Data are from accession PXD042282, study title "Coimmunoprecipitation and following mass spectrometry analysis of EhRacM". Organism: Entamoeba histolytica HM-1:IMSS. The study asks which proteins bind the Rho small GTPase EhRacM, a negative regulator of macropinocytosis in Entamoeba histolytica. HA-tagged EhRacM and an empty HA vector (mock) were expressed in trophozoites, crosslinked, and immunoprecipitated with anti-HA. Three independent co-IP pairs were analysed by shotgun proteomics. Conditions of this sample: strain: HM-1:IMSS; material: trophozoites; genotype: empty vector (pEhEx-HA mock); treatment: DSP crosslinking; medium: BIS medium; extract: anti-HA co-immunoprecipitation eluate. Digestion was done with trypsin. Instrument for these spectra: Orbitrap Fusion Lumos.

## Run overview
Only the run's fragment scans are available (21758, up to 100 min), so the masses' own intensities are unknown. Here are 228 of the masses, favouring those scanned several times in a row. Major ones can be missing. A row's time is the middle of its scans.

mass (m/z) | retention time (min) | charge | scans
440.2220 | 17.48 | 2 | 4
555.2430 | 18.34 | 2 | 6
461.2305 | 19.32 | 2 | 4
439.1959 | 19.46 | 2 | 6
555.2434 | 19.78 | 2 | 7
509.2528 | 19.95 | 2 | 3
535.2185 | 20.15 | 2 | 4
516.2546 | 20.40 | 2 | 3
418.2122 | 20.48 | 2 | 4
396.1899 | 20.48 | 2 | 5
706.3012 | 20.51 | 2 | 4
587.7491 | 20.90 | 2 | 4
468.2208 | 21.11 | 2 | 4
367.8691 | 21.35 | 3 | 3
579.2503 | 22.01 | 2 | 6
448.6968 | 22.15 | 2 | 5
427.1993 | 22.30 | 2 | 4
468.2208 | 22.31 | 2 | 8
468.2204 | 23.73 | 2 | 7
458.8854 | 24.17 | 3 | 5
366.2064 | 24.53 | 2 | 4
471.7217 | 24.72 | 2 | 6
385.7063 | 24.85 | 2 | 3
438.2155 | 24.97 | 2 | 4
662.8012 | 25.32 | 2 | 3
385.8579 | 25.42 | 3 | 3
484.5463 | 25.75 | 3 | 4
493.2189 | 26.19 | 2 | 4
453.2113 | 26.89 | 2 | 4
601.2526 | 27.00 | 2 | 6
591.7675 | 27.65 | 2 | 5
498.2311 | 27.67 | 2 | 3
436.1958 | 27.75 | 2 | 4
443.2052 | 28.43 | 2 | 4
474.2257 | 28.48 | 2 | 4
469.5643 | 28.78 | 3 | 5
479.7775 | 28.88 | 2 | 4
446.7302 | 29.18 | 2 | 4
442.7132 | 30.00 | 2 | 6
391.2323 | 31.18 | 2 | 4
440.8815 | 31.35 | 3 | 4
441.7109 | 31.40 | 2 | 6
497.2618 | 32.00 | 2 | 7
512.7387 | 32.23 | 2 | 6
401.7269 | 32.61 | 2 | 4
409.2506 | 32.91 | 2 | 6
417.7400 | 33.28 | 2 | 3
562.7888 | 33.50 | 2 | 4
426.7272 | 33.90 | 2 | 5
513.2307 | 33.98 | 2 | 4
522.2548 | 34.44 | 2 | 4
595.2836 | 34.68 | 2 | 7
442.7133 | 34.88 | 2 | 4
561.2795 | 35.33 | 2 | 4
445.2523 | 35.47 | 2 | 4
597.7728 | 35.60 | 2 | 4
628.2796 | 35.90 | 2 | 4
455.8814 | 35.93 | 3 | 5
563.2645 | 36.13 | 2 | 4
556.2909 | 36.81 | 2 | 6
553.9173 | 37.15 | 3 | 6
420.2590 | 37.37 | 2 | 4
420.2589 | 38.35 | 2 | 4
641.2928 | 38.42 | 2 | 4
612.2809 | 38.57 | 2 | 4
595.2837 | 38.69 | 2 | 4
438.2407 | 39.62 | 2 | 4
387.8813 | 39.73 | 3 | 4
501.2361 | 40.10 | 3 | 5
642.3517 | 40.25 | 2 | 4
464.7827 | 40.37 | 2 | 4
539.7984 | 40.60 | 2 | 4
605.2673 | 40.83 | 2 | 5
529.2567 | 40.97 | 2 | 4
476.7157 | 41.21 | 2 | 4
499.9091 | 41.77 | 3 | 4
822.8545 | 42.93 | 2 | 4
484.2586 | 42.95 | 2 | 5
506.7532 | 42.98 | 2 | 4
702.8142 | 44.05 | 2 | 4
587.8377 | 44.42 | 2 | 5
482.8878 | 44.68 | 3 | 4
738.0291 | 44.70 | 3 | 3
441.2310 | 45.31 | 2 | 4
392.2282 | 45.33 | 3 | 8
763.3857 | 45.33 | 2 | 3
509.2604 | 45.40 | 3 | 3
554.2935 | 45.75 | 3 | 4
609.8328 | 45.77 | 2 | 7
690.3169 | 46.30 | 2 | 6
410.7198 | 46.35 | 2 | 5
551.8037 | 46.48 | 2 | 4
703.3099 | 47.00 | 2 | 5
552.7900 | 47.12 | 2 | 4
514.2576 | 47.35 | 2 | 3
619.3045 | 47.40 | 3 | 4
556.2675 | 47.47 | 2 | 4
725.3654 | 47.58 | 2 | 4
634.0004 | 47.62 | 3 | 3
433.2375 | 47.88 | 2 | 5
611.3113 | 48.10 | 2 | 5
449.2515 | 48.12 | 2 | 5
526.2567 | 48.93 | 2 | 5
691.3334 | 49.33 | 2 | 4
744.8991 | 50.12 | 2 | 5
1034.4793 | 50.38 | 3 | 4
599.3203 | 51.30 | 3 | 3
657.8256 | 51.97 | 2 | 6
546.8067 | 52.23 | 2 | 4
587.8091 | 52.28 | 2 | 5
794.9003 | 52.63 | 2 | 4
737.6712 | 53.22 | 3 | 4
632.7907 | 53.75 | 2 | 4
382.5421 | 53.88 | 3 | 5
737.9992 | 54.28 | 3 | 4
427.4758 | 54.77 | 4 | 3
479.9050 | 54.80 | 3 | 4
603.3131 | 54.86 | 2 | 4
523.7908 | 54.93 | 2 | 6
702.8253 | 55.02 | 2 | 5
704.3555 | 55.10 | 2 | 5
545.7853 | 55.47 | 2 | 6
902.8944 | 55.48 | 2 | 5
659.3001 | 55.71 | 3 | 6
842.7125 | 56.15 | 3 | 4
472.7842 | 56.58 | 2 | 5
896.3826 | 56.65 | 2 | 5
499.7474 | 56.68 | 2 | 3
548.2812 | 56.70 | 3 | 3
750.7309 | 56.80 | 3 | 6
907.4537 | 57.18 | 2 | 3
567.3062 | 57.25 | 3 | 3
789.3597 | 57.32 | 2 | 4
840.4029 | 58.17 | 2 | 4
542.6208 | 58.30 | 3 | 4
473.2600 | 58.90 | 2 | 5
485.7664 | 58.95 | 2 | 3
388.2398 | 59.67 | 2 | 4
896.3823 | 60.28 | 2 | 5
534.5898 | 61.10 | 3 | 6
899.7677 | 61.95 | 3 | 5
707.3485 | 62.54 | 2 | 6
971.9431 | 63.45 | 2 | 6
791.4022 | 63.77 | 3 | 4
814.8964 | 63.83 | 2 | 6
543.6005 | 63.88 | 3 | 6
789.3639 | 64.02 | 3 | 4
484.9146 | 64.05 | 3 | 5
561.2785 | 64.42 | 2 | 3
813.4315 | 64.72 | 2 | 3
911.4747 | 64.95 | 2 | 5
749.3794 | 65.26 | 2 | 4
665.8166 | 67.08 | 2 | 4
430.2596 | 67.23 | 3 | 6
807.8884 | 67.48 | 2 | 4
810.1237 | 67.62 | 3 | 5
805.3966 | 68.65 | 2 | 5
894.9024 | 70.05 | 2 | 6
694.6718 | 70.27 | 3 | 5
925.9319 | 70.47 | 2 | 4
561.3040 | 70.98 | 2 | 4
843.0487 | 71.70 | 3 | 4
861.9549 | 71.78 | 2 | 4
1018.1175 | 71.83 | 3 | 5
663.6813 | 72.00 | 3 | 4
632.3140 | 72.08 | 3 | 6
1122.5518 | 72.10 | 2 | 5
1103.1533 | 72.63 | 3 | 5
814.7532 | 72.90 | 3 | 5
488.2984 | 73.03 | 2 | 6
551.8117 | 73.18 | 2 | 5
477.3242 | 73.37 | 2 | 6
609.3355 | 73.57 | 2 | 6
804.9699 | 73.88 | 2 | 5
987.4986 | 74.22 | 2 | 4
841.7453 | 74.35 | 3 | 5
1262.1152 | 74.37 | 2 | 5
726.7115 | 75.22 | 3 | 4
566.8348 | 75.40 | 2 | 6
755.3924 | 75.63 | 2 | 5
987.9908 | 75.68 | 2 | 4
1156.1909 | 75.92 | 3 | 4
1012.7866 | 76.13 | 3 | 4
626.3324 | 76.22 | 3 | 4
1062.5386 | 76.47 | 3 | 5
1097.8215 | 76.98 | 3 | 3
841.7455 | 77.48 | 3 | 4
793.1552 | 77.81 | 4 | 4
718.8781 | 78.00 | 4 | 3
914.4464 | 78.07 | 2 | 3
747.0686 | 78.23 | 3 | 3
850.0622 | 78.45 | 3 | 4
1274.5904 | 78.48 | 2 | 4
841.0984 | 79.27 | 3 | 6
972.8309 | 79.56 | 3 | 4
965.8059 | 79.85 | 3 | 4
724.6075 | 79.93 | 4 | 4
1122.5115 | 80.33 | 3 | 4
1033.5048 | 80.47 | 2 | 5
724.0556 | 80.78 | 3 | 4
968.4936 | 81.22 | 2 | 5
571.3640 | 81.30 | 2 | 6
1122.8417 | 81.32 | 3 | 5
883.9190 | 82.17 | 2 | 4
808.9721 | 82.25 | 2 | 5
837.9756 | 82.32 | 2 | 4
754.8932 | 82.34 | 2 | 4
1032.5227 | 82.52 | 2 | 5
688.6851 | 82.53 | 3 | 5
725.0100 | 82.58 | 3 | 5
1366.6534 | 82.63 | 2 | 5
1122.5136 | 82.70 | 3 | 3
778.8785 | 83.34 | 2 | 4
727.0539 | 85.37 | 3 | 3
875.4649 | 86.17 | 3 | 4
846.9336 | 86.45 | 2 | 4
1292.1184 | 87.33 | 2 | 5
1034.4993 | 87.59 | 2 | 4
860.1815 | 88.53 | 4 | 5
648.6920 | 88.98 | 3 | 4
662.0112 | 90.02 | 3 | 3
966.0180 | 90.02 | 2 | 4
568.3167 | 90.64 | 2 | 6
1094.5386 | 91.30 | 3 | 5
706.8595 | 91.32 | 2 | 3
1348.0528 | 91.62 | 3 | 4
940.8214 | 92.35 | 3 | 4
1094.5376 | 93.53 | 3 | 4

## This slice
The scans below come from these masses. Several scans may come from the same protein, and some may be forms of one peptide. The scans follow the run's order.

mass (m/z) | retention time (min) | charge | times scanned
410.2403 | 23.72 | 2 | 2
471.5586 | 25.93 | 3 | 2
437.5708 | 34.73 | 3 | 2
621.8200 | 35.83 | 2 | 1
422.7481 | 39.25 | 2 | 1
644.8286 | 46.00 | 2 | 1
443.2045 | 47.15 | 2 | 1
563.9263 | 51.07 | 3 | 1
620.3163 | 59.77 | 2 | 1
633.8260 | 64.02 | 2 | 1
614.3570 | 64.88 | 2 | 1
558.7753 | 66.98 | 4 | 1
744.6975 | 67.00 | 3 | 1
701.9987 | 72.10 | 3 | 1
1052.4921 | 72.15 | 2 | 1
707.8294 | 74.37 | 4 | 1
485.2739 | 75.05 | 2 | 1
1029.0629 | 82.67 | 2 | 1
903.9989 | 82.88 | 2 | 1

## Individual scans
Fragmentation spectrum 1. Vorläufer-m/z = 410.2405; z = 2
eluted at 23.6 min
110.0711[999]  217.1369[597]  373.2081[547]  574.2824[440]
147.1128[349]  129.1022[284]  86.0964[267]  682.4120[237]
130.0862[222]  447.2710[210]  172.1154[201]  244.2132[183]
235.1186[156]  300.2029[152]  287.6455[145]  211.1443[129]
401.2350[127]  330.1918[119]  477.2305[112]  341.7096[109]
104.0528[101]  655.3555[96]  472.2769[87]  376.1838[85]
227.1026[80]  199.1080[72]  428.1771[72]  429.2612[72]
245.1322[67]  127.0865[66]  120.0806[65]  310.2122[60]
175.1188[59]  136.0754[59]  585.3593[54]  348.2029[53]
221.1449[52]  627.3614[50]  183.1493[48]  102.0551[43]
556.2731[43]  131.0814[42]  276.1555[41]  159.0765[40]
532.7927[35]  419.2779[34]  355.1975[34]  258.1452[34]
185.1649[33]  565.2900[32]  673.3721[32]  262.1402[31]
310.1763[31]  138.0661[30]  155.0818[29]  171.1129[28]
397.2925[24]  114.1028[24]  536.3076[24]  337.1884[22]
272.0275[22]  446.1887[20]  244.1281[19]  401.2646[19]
Call: HPLVPEK, probability 0.99
Peak annotations: 86.0964: imm. L/I | 102.0551: imm. E | 110.0711: imm. H | 129.1022: y1-H2O | 130.0862: y1-NH3 | 147.1128: y1 | 183.1493: int PL-CO | 199.1080: int PE-CO | 211.1443: int PL | 227.1026: int PE | 235.1186: b2 | 258.1452: y2-H2O | 276.1555: y2 | 310.2122: int PLV | 330.1918: b3-H2O | 337.1884: b6²⁺ | 341.7096: y6²⁺ | 348.2029: b3 | 355.1975: y3-H2O | 373.2081: y3 | 401.2350: precursor-H2O²⁺ | 419.2779: a4 | 429.2612: b4-H2O | 447.2710: b4 | 472.2769: y4 | 536.3076: int PLVPE | 585.3593: y5 | 655.3555: b6-H2O | 673.3721: b6 | 682.4120: y6

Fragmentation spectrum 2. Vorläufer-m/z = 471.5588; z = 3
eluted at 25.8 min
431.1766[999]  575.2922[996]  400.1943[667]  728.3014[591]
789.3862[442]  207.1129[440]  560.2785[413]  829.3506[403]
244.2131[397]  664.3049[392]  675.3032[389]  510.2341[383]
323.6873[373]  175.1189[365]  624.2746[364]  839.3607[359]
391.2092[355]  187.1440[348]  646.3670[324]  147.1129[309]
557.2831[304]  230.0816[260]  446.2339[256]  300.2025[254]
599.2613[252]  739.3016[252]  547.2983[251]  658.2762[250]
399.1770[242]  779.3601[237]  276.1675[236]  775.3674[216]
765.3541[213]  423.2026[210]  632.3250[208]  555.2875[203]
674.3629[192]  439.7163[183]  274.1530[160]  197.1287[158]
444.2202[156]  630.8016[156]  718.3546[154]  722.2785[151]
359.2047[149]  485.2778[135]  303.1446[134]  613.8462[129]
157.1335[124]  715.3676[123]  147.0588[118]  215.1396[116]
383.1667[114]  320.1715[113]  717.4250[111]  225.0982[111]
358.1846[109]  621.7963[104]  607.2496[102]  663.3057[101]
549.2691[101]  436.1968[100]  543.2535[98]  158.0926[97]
Call: AYRPSVDNSM[Oxidation]TR, probability 0.99
Peak annotations: 158.0926: y1-NH3 | 175.1189: y1 | 207.1129: a2 | 276.1675: y2 | 359.2047: y3-CH4SO | 391.2092: b3 | 423.2026: y3 | 446.2339: y4-CH4SO | 510.2341: y4 | 547.2983: a5 | 557.2831: b5-H2O | 560.2785: y5-CH4SO | 575.2922: b5 | 607.2496: y5-NH3 | 624.2746: y5 | 646.3670: a6 | 674.3629: b6 | 675.3032: y6-CH4SO | 722.2785: y6-NH3 | 739.3016: y6 | 789.3862: b7
Apparently also in the isolation window: LTEYM[Oxidation]NR, charge 2, m/z 471.72; its peaks: 215.1396: b2 | 436.1968: y3 | 599.2613: y4 | 728.3014: y5 | 829.3506: y6

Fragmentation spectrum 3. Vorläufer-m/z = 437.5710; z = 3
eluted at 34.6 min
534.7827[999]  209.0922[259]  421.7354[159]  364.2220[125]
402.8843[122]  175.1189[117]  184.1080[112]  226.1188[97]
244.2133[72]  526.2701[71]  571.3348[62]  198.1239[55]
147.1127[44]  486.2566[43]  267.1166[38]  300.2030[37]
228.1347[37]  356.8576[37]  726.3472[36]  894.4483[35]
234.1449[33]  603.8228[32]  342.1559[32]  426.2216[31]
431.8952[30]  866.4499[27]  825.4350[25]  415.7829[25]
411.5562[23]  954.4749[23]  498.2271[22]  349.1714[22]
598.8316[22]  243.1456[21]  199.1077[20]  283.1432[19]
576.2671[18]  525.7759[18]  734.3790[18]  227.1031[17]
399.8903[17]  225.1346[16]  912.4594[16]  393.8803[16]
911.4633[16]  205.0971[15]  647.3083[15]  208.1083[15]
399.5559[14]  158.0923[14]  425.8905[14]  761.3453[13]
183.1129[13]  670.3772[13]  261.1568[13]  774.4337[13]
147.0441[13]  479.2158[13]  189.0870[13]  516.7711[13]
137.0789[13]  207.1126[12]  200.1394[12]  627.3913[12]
Call: NKPEDRPWLR, probability 0.99
Peak annotations: 158.0923: y1-NH3 | 175.1189: y1 | 199.1077: int PE-CO | 209.0922: int PE-H2O | 225.1346: b2-H2O | 226.1188: b2-NH3 | 227.1031: int PE | 243.1456: b2 | 356.8576: y8³⁺ | 364.2220: y5²⁺ | 399.5559: y9³⁺ | 399.8903: y9³⁺ isotope | 421.7354: y6²⁺ | 431.8952: precursor-NH3³⁺ | 486.2566: y7²⁺ | 498.2271: int PEDR | 525.7759: y8-H2O²⁺ | 526.2701: y8-NH3²⁺ | 534.7827: y8²⁺ | 571.3348: y4 | 598.8316: y9²⁺ | 825.4350: y6-NH3 | 954.4749: y7-NH3

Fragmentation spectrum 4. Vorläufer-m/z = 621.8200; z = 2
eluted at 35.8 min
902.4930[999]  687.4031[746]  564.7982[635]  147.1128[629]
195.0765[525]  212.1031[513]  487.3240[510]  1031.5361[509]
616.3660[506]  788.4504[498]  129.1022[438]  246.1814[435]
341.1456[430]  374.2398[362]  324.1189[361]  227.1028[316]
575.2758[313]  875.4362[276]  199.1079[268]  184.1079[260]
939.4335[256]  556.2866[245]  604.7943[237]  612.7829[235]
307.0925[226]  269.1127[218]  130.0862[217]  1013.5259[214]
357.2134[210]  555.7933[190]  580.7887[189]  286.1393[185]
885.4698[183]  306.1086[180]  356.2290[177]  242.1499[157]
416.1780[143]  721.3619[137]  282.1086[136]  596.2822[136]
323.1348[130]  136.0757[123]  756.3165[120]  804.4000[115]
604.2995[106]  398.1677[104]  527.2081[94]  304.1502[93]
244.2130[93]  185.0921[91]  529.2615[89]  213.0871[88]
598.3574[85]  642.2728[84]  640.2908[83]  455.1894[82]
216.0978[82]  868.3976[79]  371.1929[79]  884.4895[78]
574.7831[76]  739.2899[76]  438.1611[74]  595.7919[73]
Call: NPENTAEIQVK, probability 0.99
Peak annotations: 129.1022: y1-H2O | 130.0862: y1-NH3 | 147.1128: y1 | 184.1079: a2 | 195.0765: b2-NH3 | 199.1079: int PE-CO | 212.1031: b2 | 216.0978: int NT | 227.1028: int PE | 242.1499: int IQ | 246.1814: y2 | 323.1348: b3-H2O | 324.1189: b3-NH3 | 341.1456: b3 | 356.2290: y3-H2O | 357.2134: y3-NH3 | 371.1929: int EIQ | 374.2398: y3 | 416.1780: int ENTA | 438.1611: b4-NH3 | 455.1894: b4 | 487.3240: y4 | 555.7933: y10-H2O²⁺ | 556.2866: y10-NH3²⁺ | 564.7982: y10²⁺ | 598.3574: y5-H2O | 616.3660: y5 | 642.2728: int PENTAE | 687.4031: y6 | 739.2899: b7-NH3 | 756.3165: b7 | 788.4504: y7 | 884.4895: y8-H2O | 885.4698: y8-NH3 | 902.4930: y8 | 1013.5259: y9-H2O | 1031.5361: y9

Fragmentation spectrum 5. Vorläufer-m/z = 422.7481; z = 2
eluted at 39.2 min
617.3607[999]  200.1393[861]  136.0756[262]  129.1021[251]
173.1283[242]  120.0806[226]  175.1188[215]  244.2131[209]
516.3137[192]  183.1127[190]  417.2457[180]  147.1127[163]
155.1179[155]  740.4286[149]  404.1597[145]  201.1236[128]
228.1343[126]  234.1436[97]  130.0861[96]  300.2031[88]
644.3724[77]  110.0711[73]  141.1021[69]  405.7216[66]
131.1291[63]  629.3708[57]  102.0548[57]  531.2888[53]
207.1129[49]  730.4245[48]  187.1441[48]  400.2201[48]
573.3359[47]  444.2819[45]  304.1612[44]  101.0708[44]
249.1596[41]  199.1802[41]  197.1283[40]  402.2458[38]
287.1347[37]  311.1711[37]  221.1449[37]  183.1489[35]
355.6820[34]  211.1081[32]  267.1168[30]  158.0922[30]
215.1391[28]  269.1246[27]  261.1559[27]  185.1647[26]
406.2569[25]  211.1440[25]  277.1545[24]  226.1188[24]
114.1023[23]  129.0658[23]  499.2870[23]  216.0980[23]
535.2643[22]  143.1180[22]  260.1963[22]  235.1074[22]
Call: NITVIER, probability 0.95
Peak annotations: 102.0548: imm. E | 158.0922: y1-NH3 | 173.1283: int TV-CO | 175.1188: y1 | 183.1127: int TV-H2O | 187.1441: int IT-CO | 197.1283: int IT-H2O | 200.1393: a2 | 201.1236: int TV | 211.1081: b2-NH3 | 215.1391: int IT | 228.1343: b2 | 287.1347: y2-NH3 | 304.1612: y2 | 311.1711: b3-H2O | 400.2201: y3-NH3 | 417.2457: y3 | 499.2870: y4-NH3 | 516.3137: y4 | 617.3607: y5

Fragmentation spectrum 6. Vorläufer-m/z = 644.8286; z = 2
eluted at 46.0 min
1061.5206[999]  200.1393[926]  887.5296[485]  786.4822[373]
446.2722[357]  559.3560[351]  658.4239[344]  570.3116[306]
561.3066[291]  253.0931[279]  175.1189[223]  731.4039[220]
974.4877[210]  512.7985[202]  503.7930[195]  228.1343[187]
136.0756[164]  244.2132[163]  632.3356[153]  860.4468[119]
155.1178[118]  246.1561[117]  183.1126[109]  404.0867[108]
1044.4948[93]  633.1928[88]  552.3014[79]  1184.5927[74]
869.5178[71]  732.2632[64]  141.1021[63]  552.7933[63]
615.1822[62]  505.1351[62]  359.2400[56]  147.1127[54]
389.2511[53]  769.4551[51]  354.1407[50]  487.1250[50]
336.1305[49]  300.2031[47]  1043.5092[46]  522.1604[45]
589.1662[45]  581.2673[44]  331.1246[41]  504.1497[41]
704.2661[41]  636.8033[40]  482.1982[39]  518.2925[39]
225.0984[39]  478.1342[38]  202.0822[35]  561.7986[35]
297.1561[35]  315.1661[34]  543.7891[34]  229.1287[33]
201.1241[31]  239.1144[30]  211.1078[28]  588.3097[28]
Call: NISNEVNETIR, probability 0.99
Peak annotations: 175.1189: y1 | 200.1393: a2 | 211.1078: b2-NH3 | 228.1343: b2 | 297.1561: b3-H2O | 315.1661: b3 | 331.1246: int SNE | 389.2511: y3 | 518.2925: y4 | 632.3356: y5 | 731.4039: y6 | 860.4468: y7 | 974.4877: y8 | 1043.5092: y9-H2O | 1044.4948: y9-NH3 | 1061.5206: y9

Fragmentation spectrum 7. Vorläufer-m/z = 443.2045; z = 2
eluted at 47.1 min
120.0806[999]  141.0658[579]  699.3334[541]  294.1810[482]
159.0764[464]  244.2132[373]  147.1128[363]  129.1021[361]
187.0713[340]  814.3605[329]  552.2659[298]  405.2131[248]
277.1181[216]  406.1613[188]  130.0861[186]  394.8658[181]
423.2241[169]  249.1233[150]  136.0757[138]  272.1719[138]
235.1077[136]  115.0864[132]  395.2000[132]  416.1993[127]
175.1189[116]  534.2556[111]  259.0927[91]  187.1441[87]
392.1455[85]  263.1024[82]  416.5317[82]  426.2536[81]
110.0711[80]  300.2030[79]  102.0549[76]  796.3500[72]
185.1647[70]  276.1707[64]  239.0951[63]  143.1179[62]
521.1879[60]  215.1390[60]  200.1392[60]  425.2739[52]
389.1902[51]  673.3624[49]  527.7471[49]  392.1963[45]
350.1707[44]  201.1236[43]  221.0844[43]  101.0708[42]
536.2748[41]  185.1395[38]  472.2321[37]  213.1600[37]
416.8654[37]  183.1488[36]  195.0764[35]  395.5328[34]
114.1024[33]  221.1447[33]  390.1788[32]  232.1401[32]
Call: ADFEEFK, probability 0.99
Peak annotations: 102.0549: imm. E | 120.0806: imm. F | 129.1021: y1-H2O | 130.0861: y1-NH3 | 147.1128: y1 | 159.0764: a2 | 187.0713: b2 | 235.1077: int DF-CO | 249.1233: int FE-CO | 259.0927: int EE | 263.1024: int DF | 276.1707: y2-H2O | 277.1181: int FE | 294.1810: y2 | 350.1707: y5²⁺ | 392.1455: int DFE | 405.2131: y3-H2O | 406.1613: int FEE | 423.2241: y3 | 521.1879: int DFEE | 534.2556: y4-H2O | 552.2659: y4 | 699.3334: y5 | 796.3500: y6-H2O | 814.3605: y6

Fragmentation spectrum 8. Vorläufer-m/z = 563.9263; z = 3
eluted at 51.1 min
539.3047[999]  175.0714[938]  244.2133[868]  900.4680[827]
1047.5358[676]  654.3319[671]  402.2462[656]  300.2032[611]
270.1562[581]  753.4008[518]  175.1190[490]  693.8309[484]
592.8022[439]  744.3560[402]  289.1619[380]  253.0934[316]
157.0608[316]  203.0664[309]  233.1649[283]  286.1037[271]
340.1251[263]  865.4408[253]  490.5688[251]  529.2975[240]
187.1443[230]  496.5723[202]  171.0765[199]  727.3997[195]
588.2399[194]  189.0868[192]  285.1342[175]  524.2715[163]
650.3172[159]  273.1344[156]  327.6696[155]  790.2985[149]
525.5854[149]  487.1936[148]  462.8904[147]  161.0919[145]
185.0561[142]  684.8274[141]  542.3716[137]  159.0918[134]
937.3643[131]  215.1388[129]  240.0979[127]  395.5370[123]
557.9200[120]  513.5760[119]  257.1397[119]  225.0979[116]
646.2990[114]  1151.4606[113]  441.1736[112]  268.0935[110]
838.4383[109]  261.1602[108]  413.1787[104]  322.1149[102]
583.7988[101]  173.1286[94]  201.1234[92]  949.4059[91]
Call: DSTSDHFFVDHINR, probability 0.99
Peak annotations: 161.0919: int ST-CO | 171.0765: int ST-H2O | 175.0714: a2 | 175.1190: y1 | 185.0561: b2-H2O | 189.0868: int ST | 203.0664: b2 | 225.0979: int DH-CO | 253.0934: int DH | 257.1397: int HF-CO | 270.1562: y4²⁺ | 285.1342: int HF | 286.1037: b3-H2O | 289.1619: y2 | 322.1149: int SDH-H2O | 327.6696: y5²⁺ | 340.1251: int SDH | 402.2462: y3 | 441.1736: int TSDH | 462.8904: y11³⁺ | 487.1936: int SDHF | 496.5723: y12³⁺ | 524.2715: y8²⁺ | 525.5854: y13³⁺ | 539.3047: y4 | 557.9200: precursor-H2O³⁺ | 583.7988: y9-H2O²⁺ | 592.8022: y9²⁺ | 650.3172: y10²⁺ | 654.3319: y5 | 684.8274: y11-H2O²⁺ | 693.8309: y11²⁺ | 744.3560: y12²⁺ | 753.4008: y6 | 790.2985: b7 | 900.4680: y7 | 937.3643: b8 | 1047.5358: y8 | 1151.4606: b10

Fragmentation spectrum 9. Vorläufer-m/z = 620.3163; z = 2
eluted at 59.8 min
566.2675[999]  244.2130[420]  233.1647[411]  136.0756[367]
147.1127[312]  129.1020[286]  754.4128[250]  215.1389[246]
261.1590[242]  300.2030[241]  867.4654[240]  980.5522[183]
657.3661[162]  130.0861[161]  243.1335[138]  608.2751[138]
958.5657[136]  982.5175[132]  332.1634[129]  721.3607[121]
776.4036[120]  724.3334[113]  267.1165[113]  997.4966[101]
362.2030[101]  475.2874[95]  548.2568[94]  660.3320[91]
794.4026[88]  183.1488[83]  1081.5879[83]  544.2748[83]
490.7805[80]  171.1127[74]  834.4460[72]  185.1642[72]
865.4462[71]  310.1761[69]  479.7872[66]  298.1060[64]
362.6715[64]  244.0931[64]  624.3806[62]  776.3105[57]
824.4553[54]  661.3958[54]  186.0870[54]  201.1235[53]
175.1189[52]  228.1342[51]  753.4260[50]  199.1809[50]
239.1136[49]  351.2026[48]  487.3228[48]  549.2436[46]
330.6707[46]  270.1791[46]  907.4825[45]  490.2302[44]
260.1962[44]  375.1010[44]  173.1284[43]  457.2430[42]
Call: LEDQPLSFYK, probability 0.99
Peak annotations: 129.1020: y1-H2O | 130.0861: y1-NH3 | 136.0756: imm. Y | 147.1127: y1 | 215.1389: a2 | 243.1335: b2 | 310.1761: y2 | 457.2430: y3 | 544.2748: y4 | 657.3661: y5 | 754.4128: y6 | 865.4462: y7-NH3 | 997.4966: y8
Apparently also in the isolation window: HTVGGNPLVGTYSVITNK, charge 3, m/z 619.67; its peaks: 239.1136: b2 | 362.2030: y3 | 475.2874: y4 | 566.2675: b6 | 776.4036: b8 | 824.4553: y7 | 982.5175: y9 | 1081.5879: y10

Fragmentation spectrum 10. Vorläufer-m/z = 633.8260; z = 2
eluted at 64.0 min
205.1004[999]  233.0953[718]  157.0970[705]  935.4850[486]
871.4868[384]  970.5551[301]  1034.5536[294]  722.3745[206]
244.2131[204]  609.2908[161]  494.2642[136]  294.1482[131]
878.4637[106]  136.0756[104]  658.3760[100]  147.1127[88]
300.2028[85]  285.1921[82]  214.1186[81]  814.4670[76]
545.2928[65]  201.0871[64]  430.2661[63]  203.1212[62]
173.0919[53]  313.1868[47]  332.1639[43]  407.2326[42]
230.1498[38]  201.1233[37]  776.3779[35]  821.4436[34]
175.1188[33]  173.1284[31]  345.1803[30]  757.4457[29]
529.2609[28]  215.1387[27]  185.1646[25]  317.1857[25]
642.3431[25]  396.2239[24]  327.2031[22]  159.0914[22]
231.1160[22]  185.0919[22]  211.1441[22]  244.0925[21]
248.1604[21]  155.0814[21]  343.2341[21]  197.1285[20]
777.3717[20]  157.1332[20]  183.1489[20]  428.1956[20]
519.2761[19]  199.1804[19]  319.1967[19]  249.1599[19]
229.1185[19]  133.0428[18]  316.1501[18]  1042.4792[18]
Call: TMVGGVIDSLM[Oxidation]K, probability 0.99
Peak annotations: 147.1127: y1 | 157.0970: int VG | 173.1284: int SL-CO | 201.1233: int SL | 203.1212: int MV-CO | 205.1004: a2 | 214.1186: int VGG | 229.1185: int ID | 230.1498: y2-CH4SO | 231.1160: int MV | 233.0953: b2 | 294.1482: y2 | 313.1868: int VGGV | 316.1501: int IDS | 327.2031: int GGVI | 332.1639: b3 | 343.2341: y3-CH4SO | 407.2326: y3 | 428.1956: b5-H2O | 430.2661: y4-CH4SO | 494.2642: y4 | 545.2928: y5-CH4SO | 609.2908: y5 | 658.3760: y6-CH4SO | 722.3745: y6 | 757.4457: y7-CH4SO | 814.4670: y8-CH4SO | 821.4436: y7 | 871.4868: y9-CH4SO | 878.4637: y8 | 935.4850: y9 | 970.5551: y10-CH4SO | 1034.5536: y10

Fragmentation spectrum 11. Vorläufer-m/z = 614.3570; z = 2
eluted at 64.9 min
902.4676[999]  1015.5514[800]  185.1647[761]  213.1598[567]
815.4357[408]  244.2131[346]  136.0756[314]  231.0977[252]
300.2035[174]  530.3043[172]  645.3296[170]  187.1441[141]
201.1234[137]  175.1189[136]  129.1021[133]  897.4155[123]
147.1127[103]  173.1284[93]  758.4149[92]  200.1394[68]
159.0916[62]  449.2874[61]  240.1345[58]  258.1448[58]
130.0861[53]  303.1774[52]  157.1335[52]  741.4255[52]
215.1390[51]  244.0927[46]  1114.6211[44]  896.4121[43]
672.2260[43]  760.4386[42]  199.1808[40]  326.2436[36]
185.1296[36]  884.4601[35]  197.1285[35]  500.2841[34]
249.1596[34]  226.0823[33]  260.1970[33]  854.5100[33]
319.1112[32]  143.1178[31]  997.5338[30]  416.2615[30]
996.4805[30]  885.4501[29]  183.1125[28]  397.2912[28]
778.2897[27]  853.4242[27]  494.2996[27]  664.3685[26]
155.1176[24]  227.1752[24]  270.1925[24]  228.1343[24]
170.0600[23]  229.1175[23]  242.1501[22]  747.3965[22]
Call: LVISGLDNLGAR, probability 0.99
Peak annotations: 173.1284: int IS-CO | 175.1189: y1 | 183.1125: int IS-H2O | 185.1647: a2 | 200.1394: int NL-CO | 201.1234: int IS | 213.1598: b2 | 228.1343: int NL | 229.1175: int LD | 240.1345: int ISG-H2O | 242.1501: int LGA | 258.1448: int ISG | 303.1774: y3 | 326.2436: b3 | 416.2615: y4 | 530.3043: y5 | 645.3296: y6 | 758.4149: y7 | 815.4357: y8 | 884.4601: y9-H2O | 885.4501: y9-NH3 | 902.4676: y9 | 997.5338: y10-H2O | 1015.5514: y10 | 1114.6211: y11

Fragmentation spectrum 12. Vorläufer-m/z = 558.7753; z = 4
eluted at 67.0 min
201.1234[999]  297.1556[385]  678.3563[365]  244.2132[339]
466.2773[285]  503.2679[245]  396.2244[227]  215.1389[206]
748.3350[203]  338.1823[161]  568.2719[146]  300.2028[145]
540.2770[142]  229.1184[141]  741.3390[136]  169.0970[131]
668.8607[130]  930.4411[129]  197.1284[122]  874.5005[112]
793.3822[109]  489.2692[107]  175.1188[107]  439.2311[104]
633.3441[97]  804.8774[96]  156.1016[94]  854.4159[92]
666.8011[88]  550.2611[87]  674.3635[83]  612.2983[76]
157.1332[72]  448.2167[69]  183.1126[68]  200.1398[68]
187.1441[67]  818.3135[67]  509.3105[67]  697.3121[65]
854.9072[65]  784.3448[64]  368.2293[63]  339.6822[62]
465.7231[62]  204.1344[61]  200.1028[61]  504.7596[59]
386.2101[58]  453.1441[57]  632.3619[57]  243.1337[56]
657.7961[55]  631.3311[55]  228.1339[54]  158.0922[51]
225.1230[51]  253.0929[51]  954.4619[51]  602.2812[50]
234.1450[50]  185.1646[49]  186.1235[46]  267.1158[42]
Call: DIPAQVIYEC[Carbamidomethyl]IHDPDYRK, probability 0.99
Peak annotations: 201.1234: a2 | 229.1184: b2 | 297.1556: int PAQ | 339.6822: y5²⁺ | 396.2244: int PAQV | 453.1441: int YEC[Carbamidomethyl] | 465.7231: y7²⁺ | 466.2773: y3 | 509.3105: int PAQVI | 602.2812: y9²⁺ | 657.7961: y10-H2O²⁺ | 666.8011: y10²⁺ | 678.3563: y5 | 748.3350: y11²⁺ | 793.3822: y6 | 804.8774: y12²⁺ | 854.4159: y13²⁺ | 930.4411: y7

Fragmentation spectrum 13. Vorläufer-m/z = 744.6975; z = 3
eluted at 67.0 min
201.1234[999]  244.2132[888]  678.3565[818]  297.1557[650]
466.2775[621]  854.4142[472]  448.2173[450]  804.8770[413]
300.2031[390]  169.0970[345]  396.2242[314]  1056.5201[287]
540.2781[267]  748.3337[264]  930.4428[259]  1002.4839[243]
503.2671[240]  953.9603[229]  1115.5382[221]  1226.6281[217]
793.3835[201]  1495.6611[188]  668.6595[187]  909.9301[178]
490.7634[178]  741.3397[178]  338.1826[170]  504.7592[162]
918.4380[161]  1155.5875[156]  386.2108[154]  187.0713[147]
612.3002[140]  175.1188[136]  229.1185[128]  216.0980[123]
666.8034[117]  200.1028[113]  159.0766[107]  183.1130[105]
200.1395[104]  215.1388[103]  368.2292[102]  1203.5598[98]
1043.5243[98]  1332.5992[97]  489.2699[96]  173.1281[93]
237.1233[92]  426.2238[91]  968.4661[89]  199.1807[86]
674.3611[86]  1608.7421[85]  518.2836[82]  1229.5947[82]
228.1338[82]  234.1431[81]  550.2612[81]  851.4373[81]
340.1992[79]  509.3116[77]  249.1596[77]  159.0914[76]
Same neutral mass as scan 12, at another charge and at about the same time. The peaks in common include scan 12's y3, y5, y6, y7, y10²⁺, y11²⁺, y12²⁺ and y13²⁺.
Call: DIPAQVIYEC[Carbamidomethyl]IHDPDYRK, probability 0.99
Peak annotations: 169.0970: int PA | 200.1028: int AQ | 200.1395: int QV-CO | 201.1234: a2 | 228.1338: int QV | 229.1185: b2 | 297.1557: int PAQ | 396.2242: int PAQV | 466.2775: y3 | 509.3116: int PAQVI | 666.8034: y10²⁺ | 668.6595: y16³⁺ | 678.3565: y5 | 748.3337: y11²⁺ | 793.3835: y6 | 804.8770: y12²⁺ | 854.4142: y13²⁺ | 909.9301: y14-NH3²⁺ | 918.4380: y14²⁺ | 930.4428: y7 | 953.9603: y15²⁺ | 1002.4839: y16²⁺ | 1043.5243: y8 | 1203.5598: y9 | 1332.5992: y10 | 1495.6611: y11 | 1608.7421: y12

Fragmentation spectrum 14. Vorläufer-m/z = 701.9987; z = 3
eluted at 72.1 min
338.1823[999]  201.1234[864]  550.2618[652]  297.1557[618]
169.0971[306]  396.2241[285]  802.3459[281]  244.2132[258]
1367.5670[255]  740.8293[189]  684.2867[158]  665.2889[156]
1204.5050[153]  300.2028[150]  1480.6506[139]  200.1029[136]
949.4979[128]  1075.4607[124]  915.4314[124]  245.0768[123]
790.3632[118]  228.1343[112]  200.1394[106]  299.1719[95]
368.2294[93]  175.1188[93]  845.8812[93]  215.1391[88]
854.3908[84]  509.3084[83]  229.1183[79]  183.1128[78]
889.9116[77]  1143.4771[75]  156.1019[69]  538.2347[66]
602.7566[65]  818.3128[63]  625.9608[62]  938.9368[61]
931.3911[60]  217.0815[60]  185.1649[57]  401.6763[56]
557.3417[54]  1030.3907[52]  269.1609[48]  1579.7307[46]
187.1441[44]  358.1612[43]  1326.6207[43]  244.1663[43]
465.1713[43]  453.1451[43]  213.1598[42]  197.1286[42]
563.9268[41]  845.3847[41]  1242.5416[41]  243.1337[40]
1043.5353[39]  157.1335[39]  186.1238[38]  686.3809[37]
Relative to scan 13, this peptide measures about 128.10 Da lighter. The peaks in common include scan 13's b2. Shifted by that mass: that scan's y3 to 338.1823 (y2 here), y5 to 550.2618 (y4 here), y6 to 665.2889 (y5 here), y7 to 802.3459 (y6 here), y8 to 915.4314 (y7 here).
Call: DIPAQVIYEC[Carbamidomethyl]IHDPDYR, probability 0.99
Peak annotations: 169.0971: int PA | 175.1188: y1 | 185.1649: int VI-CO | 200.1029: int AQ | 200.1394: int QV-CO | 201.1234: a2 | 213.1598: int VI | 228.1343: int QV | 229.1183: b2 | 297.1557: int PAQ | 299.1719: int AQV | 338.1823: y2 | 396.2241: int PAQV | 401.6763: y6²⁺ | 453.1451: int YEC[Carbamidomethyl] | 465.1713: int HDPD | 509.3084: int PAQVI | 538.2347: y8²⁺ | 550.2618: y4 | 602.7566: y9²⁺ | 625.9608: y15³⁺ | 665.2889: y5 | 684.2867: y10²⁺ | 740.8293: y11²⁺ | 790.3632: y12²⁺ | 802.3459: y6 | 845.3847: y13-H2O²⁺ | 845.8812: y13-NH3²⁺ | 854.3908: y13²⁺ | 889.9116: y14²⁺ | 915.4314: y7 | 1075.4607: y8 | 1204.5050: y9 | 1367.5670: y10 | 1480.6506: y11 | 1579.7307: y12

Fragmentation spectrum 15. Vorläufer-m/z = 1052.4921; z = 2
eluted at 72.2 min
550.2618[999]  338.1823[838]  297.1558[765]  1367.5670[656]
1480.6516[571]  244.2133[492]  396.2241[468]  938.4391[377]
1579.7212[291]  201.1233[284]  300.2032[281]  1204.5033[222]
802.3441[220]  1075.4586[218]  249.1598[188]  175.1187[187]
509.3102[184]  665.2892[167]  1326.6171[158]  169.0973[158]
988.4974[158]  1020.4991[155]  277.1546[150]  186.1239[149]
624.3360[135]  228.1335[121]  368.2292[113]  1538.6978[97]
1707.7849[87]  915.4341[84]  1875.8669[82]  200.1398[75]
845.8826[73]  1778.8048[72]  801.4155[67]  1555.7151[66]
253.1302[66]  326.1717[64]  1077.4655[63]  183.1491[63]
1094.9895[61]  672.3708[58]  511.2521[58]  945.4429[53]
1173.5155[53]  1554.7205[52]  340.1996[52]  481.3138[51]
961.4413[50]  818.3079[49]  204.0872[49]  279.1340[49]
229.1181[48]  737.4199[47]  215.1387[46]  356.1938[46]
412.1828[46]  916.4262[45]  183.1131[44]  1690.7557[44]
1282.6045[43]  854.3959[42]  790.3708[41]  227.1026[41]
Same neutral mass as scan 14, in a different charge state and at about the same time. Shared peaks include scan 14's y7, y8, y9, y10, y11, y12, y12²⁺ and y13²⁺.
Call: DIPAQVIYEC[Carbamidomethyl]IHDPDYR, probability 0.99
Peak annotations: 169.0973: int PA | 175.1187: y1 | 200.1398: int QV-CO | 201.1233: a2 | 228.1335: int QV | 229.1181: b2 | 249.1598: int IY-CO | 277.1546: int IY | 297.1558: int PAQ | 326.1717: b3 | 338.1823: y2 | 396.2241: int PAQV | 509.3102: int PAQVI | 550.2618: y4 | 624.3360: b6 | 665.2892: y5 | 672.3708: int PAQVIY | 737.4199: b7 | 790.3708: y12²⁺ | 802.3441: y6 | 845.8826: y13-NH3²⁺ | 854.3959: y13²⁺ | 915.4341: y7 | 938.4391: y15²⁺ | 1075.4586: y8 | 1204.5033: y9 | 1367.5670: y10 | 1480.6516: y11 | 1554.7205: b13 | 1555.7151: b13 isotope | 1579.7212: y12 | 1690.7557: y13-NH3 | 1707.7849: y13 | 1778.8048: y14 | 1875.8669: y15

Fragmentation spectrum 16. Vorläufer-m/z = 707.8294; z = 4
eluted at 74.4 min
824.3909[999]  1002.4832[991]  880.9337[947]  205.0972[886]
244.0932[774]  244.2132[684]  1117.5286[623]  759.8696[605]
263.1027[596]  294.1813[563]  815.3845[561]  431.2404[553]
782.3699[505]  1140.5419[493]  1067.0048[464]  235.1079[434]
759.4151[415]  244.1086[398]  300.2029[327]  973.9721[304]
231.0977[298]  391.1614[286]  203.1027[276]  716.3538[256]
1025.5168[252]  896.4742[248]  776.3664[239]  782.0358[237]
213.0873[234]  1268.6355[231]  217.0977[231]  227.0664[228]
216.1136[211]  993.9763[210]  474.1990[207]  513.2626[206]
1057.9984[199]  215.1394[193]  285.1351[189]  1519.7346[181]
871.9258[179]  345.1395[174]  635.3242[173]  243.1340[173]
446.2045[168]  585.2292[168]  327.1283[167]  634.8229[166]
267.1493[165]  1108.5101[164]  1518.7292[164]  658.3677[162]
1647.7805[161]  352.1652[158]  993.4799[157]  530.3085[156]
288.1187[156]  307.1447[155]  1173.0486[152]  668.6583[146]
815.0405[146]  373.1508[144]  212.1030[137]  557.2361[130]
Call: GFFDQTEGWIESYKDEHTQVHFK, probability 0.99
Peak annotations: 203.1027: int TE-CO | 205.0972: b2 | 213.0873: int TE-H2O | 215.1394: int IE-CO | 216.1136: int GW-CO | 231.0977: int TE | 235.1079: int FD-CO | 243.1340: int IE | 244.0932: int DQ | 244.1086: int GW | 263.1027: int FD | 285.1351: int HF | 288.1187: int TEG | 294.1813: y2 | 327.1283: int DQT-H2O | 345.1395: int DQT | 352.1652: b3 | 373.1508: int EGW | 391.1614: int FDQ | 431.2404: y3 | 474.1990: int TEGW | 513.2626: y8²⁺ | 530.3085: y4 | 634.8229: y10²⁺ | 635.3242: y10²⁺ isotope | 658.3677: y5 | 668.6583: y16³⁺ | 716.3538: y11²⁺ | 759.4151: y6 | 759.8696: y12²⁺ | 815.3845: y13-H2O²⁺ | 824.3909: y13²⁺ | 871.9258: y14-H2O²⁺ | 880.9337: y14²⁺ | 896.4742: y7 | 973.9721: y15²⁺ | 993.4799: y16-H2O²⁺ | 993.9763: y16-NH3²⁺ | 1002.4832: y16²⁺ | 1025.5168: y8 | 1057.9984: y17-H2O²⁺ | 1067.0048: y17²⁺ | 1117.5286: y18²⁺ | 1140.5419: y9 | 1173.0486: y19-NH3²⁺ | 1268.6355: y10 | 1518.7292: y12 | 1519.7346: y12 isotope | 1647.7805: y13

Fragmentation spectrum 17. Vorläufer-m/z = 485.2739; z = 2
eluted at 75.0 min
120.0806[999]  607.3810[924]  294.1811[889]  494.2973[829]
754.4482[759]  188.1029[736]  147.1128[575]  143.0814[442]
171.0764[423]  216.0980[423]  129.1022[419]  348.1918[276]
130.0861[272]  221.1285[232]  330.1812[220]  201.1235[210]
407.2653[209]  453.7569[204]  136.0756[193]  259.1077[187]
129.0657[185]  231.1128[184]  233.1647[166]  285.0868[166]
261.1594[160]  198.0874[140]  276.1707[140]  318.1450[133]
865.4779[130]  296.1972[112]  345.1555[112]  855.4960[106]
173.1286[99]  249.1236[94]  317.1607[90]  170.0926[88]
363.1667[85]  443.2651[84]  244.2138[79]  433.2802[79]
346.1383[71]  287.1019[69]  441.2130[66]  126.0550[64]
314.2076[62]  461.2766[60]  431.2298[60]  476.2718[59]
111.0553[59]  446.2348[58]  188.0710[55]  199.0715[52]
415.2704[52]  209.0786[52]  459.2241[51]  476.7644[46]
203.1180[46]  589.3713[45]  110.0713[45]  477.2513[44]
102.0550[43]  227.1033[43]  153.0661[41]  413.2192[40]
Call: NTFLSIFK, probability 0.99
Peak annotations: 120.0806: imm. F | 129.1022: y1-H2O | 130.0861: y1-NH3 | 147.1128: y1 | 173.1286: int LS-CO | 188.1029: a2 | 198.0874: b2-H2O | 199.0715: b2-NH3 | 201.1235: int LS | 216.0980: b2 | 221.1285: int TF-CO | 231.1128: int TF-H2O | 233.1647: int FL-CO | 249.1236: int TF | 261.1594: int FL | 276.1707: y2-H2O | 294.1811: y2 | 296.1972: int LSI-H2O | 314.2076: int LSI | 330.1812: int FLS-H2O | 345.1555: b3-H2O | 346.1383: b3-NH3 | 348.1918: int FLS | 363.1667: b3 | 407.2653: y3 | 459.2241: b4-NH3 | 461.2766: int FLSI | 476.2718: precursor-H2O²⁺ | 476.7644: precursor-NH3²⁺ | 494.2973: y4 | 589.3713: y5-H2O | 607.3810: y5 | 754.4482: y6 | 855.4960: y7

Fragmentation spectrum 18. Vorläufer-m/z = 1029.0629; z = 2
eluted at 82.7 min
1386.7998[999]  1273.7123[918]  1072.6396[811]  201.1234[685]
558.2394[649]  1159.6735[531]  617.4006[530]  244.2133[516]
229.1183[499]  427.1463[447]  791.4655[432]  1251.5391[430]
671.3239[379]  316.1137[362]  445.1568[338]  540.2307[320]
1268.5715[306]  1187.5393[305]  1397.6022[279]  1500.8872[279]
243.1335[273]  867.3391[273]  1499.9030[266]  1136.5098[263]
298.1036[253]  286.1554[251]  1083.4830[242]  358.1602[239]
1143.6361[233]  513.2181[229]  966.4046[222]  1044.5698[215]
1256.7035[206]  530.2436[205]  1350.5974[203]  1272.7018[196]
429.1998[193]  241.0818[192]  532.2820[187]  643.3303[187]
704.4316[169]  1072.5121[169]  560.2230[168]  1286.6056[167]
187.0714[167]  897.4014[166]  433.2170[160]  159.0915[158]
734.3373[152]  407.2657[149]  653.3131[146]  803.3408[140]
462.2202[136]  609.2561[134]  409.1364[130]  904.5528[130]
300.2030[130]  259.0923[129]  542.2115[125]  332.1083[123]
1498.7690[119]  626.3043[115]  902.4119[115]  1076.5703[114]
Call: EGEELIINSPAISSPIFLK, probability 0.99
Peak annotations: 187.0714: b2 | 201.1234: int IS | 241.0818: int EE-H2O | 243.1335: int EL | 259.0923: int EE | 298.1036: b3-H2O | 316.1137: b3 | 407.2657: y3 | 427.1463: b4-H2O | 429.1998: int GEEL | 445.1568: b4 | 530.2436: a5 | 540.2307: b5-H2O | 558.2394: b5 | 617.4006: y5 | 643.3303: a6 | 653.3131: b6-H2O | 671.3239: b6 | 704.4316: y6 | 791.4655: y7 | 904.5528: y8 | 1072.6396: y10 | 1159.6735: y11 | 1273.7123: y12 | 1386.7998: y13
Apparently also in the isolation window: DLESDFVDGLVEEM[Oxidation]GEEK, charge 2, m/z 1028.95; its peaks: 229.1183: b2 | 358.1602: b3 | 462.2202: y4 | 560.2230: b5 | 609.2561: y5 | 867.3391: y7 | 966.4046: y8 | 1136.5098: y10 | 1251.5391: y11

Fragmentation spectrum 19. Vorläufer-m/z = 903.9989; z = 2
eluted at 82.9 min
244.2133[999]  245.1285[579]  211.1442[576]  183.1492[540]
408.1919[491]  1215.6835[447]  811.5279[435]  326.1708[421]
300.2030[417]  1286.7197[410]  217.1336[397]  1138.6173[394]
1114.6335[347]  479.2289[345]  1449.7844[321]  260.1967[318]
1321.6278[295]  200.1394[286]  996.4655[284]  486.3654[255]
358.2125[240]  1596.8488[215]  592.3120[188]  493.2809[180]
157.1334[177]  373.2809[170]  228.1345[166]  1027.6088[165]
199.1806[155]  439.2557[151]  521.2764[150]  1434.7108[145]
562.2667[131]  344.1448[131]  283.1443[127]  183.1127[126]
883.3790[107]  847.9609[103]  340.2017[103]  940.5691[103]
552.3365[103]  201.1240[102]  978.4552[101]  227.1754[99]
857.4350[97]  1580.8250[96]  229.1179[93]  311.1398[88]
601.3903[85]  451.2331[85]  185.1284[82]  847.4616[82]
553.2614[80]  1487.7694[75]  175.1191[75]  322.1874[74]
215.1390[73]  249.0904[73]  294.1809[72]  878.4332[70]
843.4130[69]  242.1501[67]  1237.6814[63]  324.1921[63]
Call: IPFYATSSEPLDIIIK, probability 0.99
Peak annotations: 183.1492: a2 | 199.1806: int II-CO | 201.1240: int LD-CO | 211.1442: b2 | 217.1336: int PF-CO | 227.1754: int II | 229.1179: int LD | 245.1285: int PF | 260.1967: y2 | 283.1443: int FY-CO | 311.1398: int FY | 326.1708: int PLD | 340.2017: b3-H2O | 358.2125: b3 | 373.2809: y3 | 408.1919: int PFY | 439.2557: int PLDI | 479.2289: int PFYA | 486.3654: y4 | 493.2809: a4 | 521.2764: b4 | 552.3365: int PLDII | 592.3120: b5 | 601.3903: y5 | 811.5279: y7 | 847.4616: y15²⁺ | 847.9609: y15²⁺ isotope | 940.5691: y8 | 978.4552: b9-H2O | 996.4655: b9 | 1027.6088: y9 | 1114.6335: y10 | 1215.6835: y11 | 1286.7197: y12 | 1321.6278: b12 | 1434.7108: b13 | 1449.7844: y13 | 1596.8488: y14

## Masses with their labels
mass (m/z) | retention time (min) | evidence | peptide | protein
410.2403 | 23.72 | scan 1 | HPLVPEK | START domain-containing protein 10 (C4M0E1)
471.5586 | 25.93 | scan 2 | AYRPSVDNSM[Oxidation]TR | Arrestin C-terminal-like domain-containing protein (C4M7Z8)
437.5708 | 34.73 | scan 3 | NKPEDRPWLR | START domain-containing protein 10 (C4M0E1)
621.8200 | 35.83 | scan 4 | NPENTAEIQVK | START domain-containing protein 10 (C4M0E1)
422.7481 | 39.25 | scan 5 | NITVIER | Arrestin C-terminal-like domain-containing protein (C4M7Z8)
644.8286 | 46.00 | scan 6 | NISNEVNETIR | Arrestin C-terminal-like domain-containing protein (C4M7Z8)
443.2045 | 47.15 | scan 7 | ADFEEFK | START domain-containing protein 10 (C4M0E1)
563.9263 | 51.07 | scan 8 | DSTSDHFFVDHINR | Arrestin C-terminal-like domain-containing protein (C4M7Z8)
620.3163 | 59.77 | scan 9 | LEDQPLSFYK | NEDD8-activating enzyme E1 catalytic subunit (C4LXD5)
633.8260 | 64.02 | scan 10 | TMVGGVIDSLM[Oxidation]K | START domain-containing protein 10 (C4M0E1)
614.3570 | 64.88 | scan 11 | LVISGLDNLGAR | NEDD8-activating enzyme E1 catalytic subunit (C4LXD5)
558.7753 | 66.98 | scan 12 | DIPAQVIYEC[Carbamidomethyl]IHDPDYRK | START domain-containing protein 10 (C4M0E1)
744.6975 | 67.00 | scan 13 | DIPAQVIYEC[Carbamidomethyl]IHDPDYRK | START domain-containing protein 10 (C4M0E1)
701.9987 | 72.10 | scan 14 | DIPAQVIYEC[Carbamidomethyl]IHDPDYR | START domain-containing protein 10 (C4M0E1)
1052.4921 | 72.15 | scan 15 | DIPAQVIYEC[Carbamidomethyl]IHDPDYR | START domain-containing protein 10 (C4M0E1)
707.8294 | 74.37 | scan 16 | GFFDQTEGWIESYKDEHTQVHFK | START domain-containing protein 10 (C4M0E1)
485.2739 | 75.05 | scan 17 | NTFLSIFK | Arrestin C-terminal-like domain-containing protein (C4M7Z8)
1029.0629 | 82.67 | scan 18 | EGEELIINSPAISSPIFLK | NEDD8-activating enzyme E1 catalytic subunit (C4LXD5)
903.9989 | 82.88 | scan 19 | IPFYATSSEPLDIIIK | Arrestin C-terminal-like domain-containing protein (C4M7Z8)

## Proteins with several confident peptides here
- Scans 1, 3, 4, 7, 10, 12, 13, 14, 15 and 16: 8 peptides of START domain-containing protein 10 (EHI_006670, C4M0E1). These scans cover residues 22-62, 70-87, 148-154, 201-212 and 224-233 of its 264 residues.
- Scans 2, 5, 6, 8, 17 and 19: 6 peptides of Arrestin C-terminal-like domain-containing protein (EHI_167660, C4M7Z8). These scans cover residues 69-80, 245-252, 254-264, 362-375, 435-450 and 601-607 of its 649 residues.
- Scans 9, 11 and 18: 3 peptides of NEDD8-activating enzyme E1 catalytic subunit (EHI_098550, C4LXD5). These scans cover residues 108-117, 121-132 and 399-417 of its 422 residues.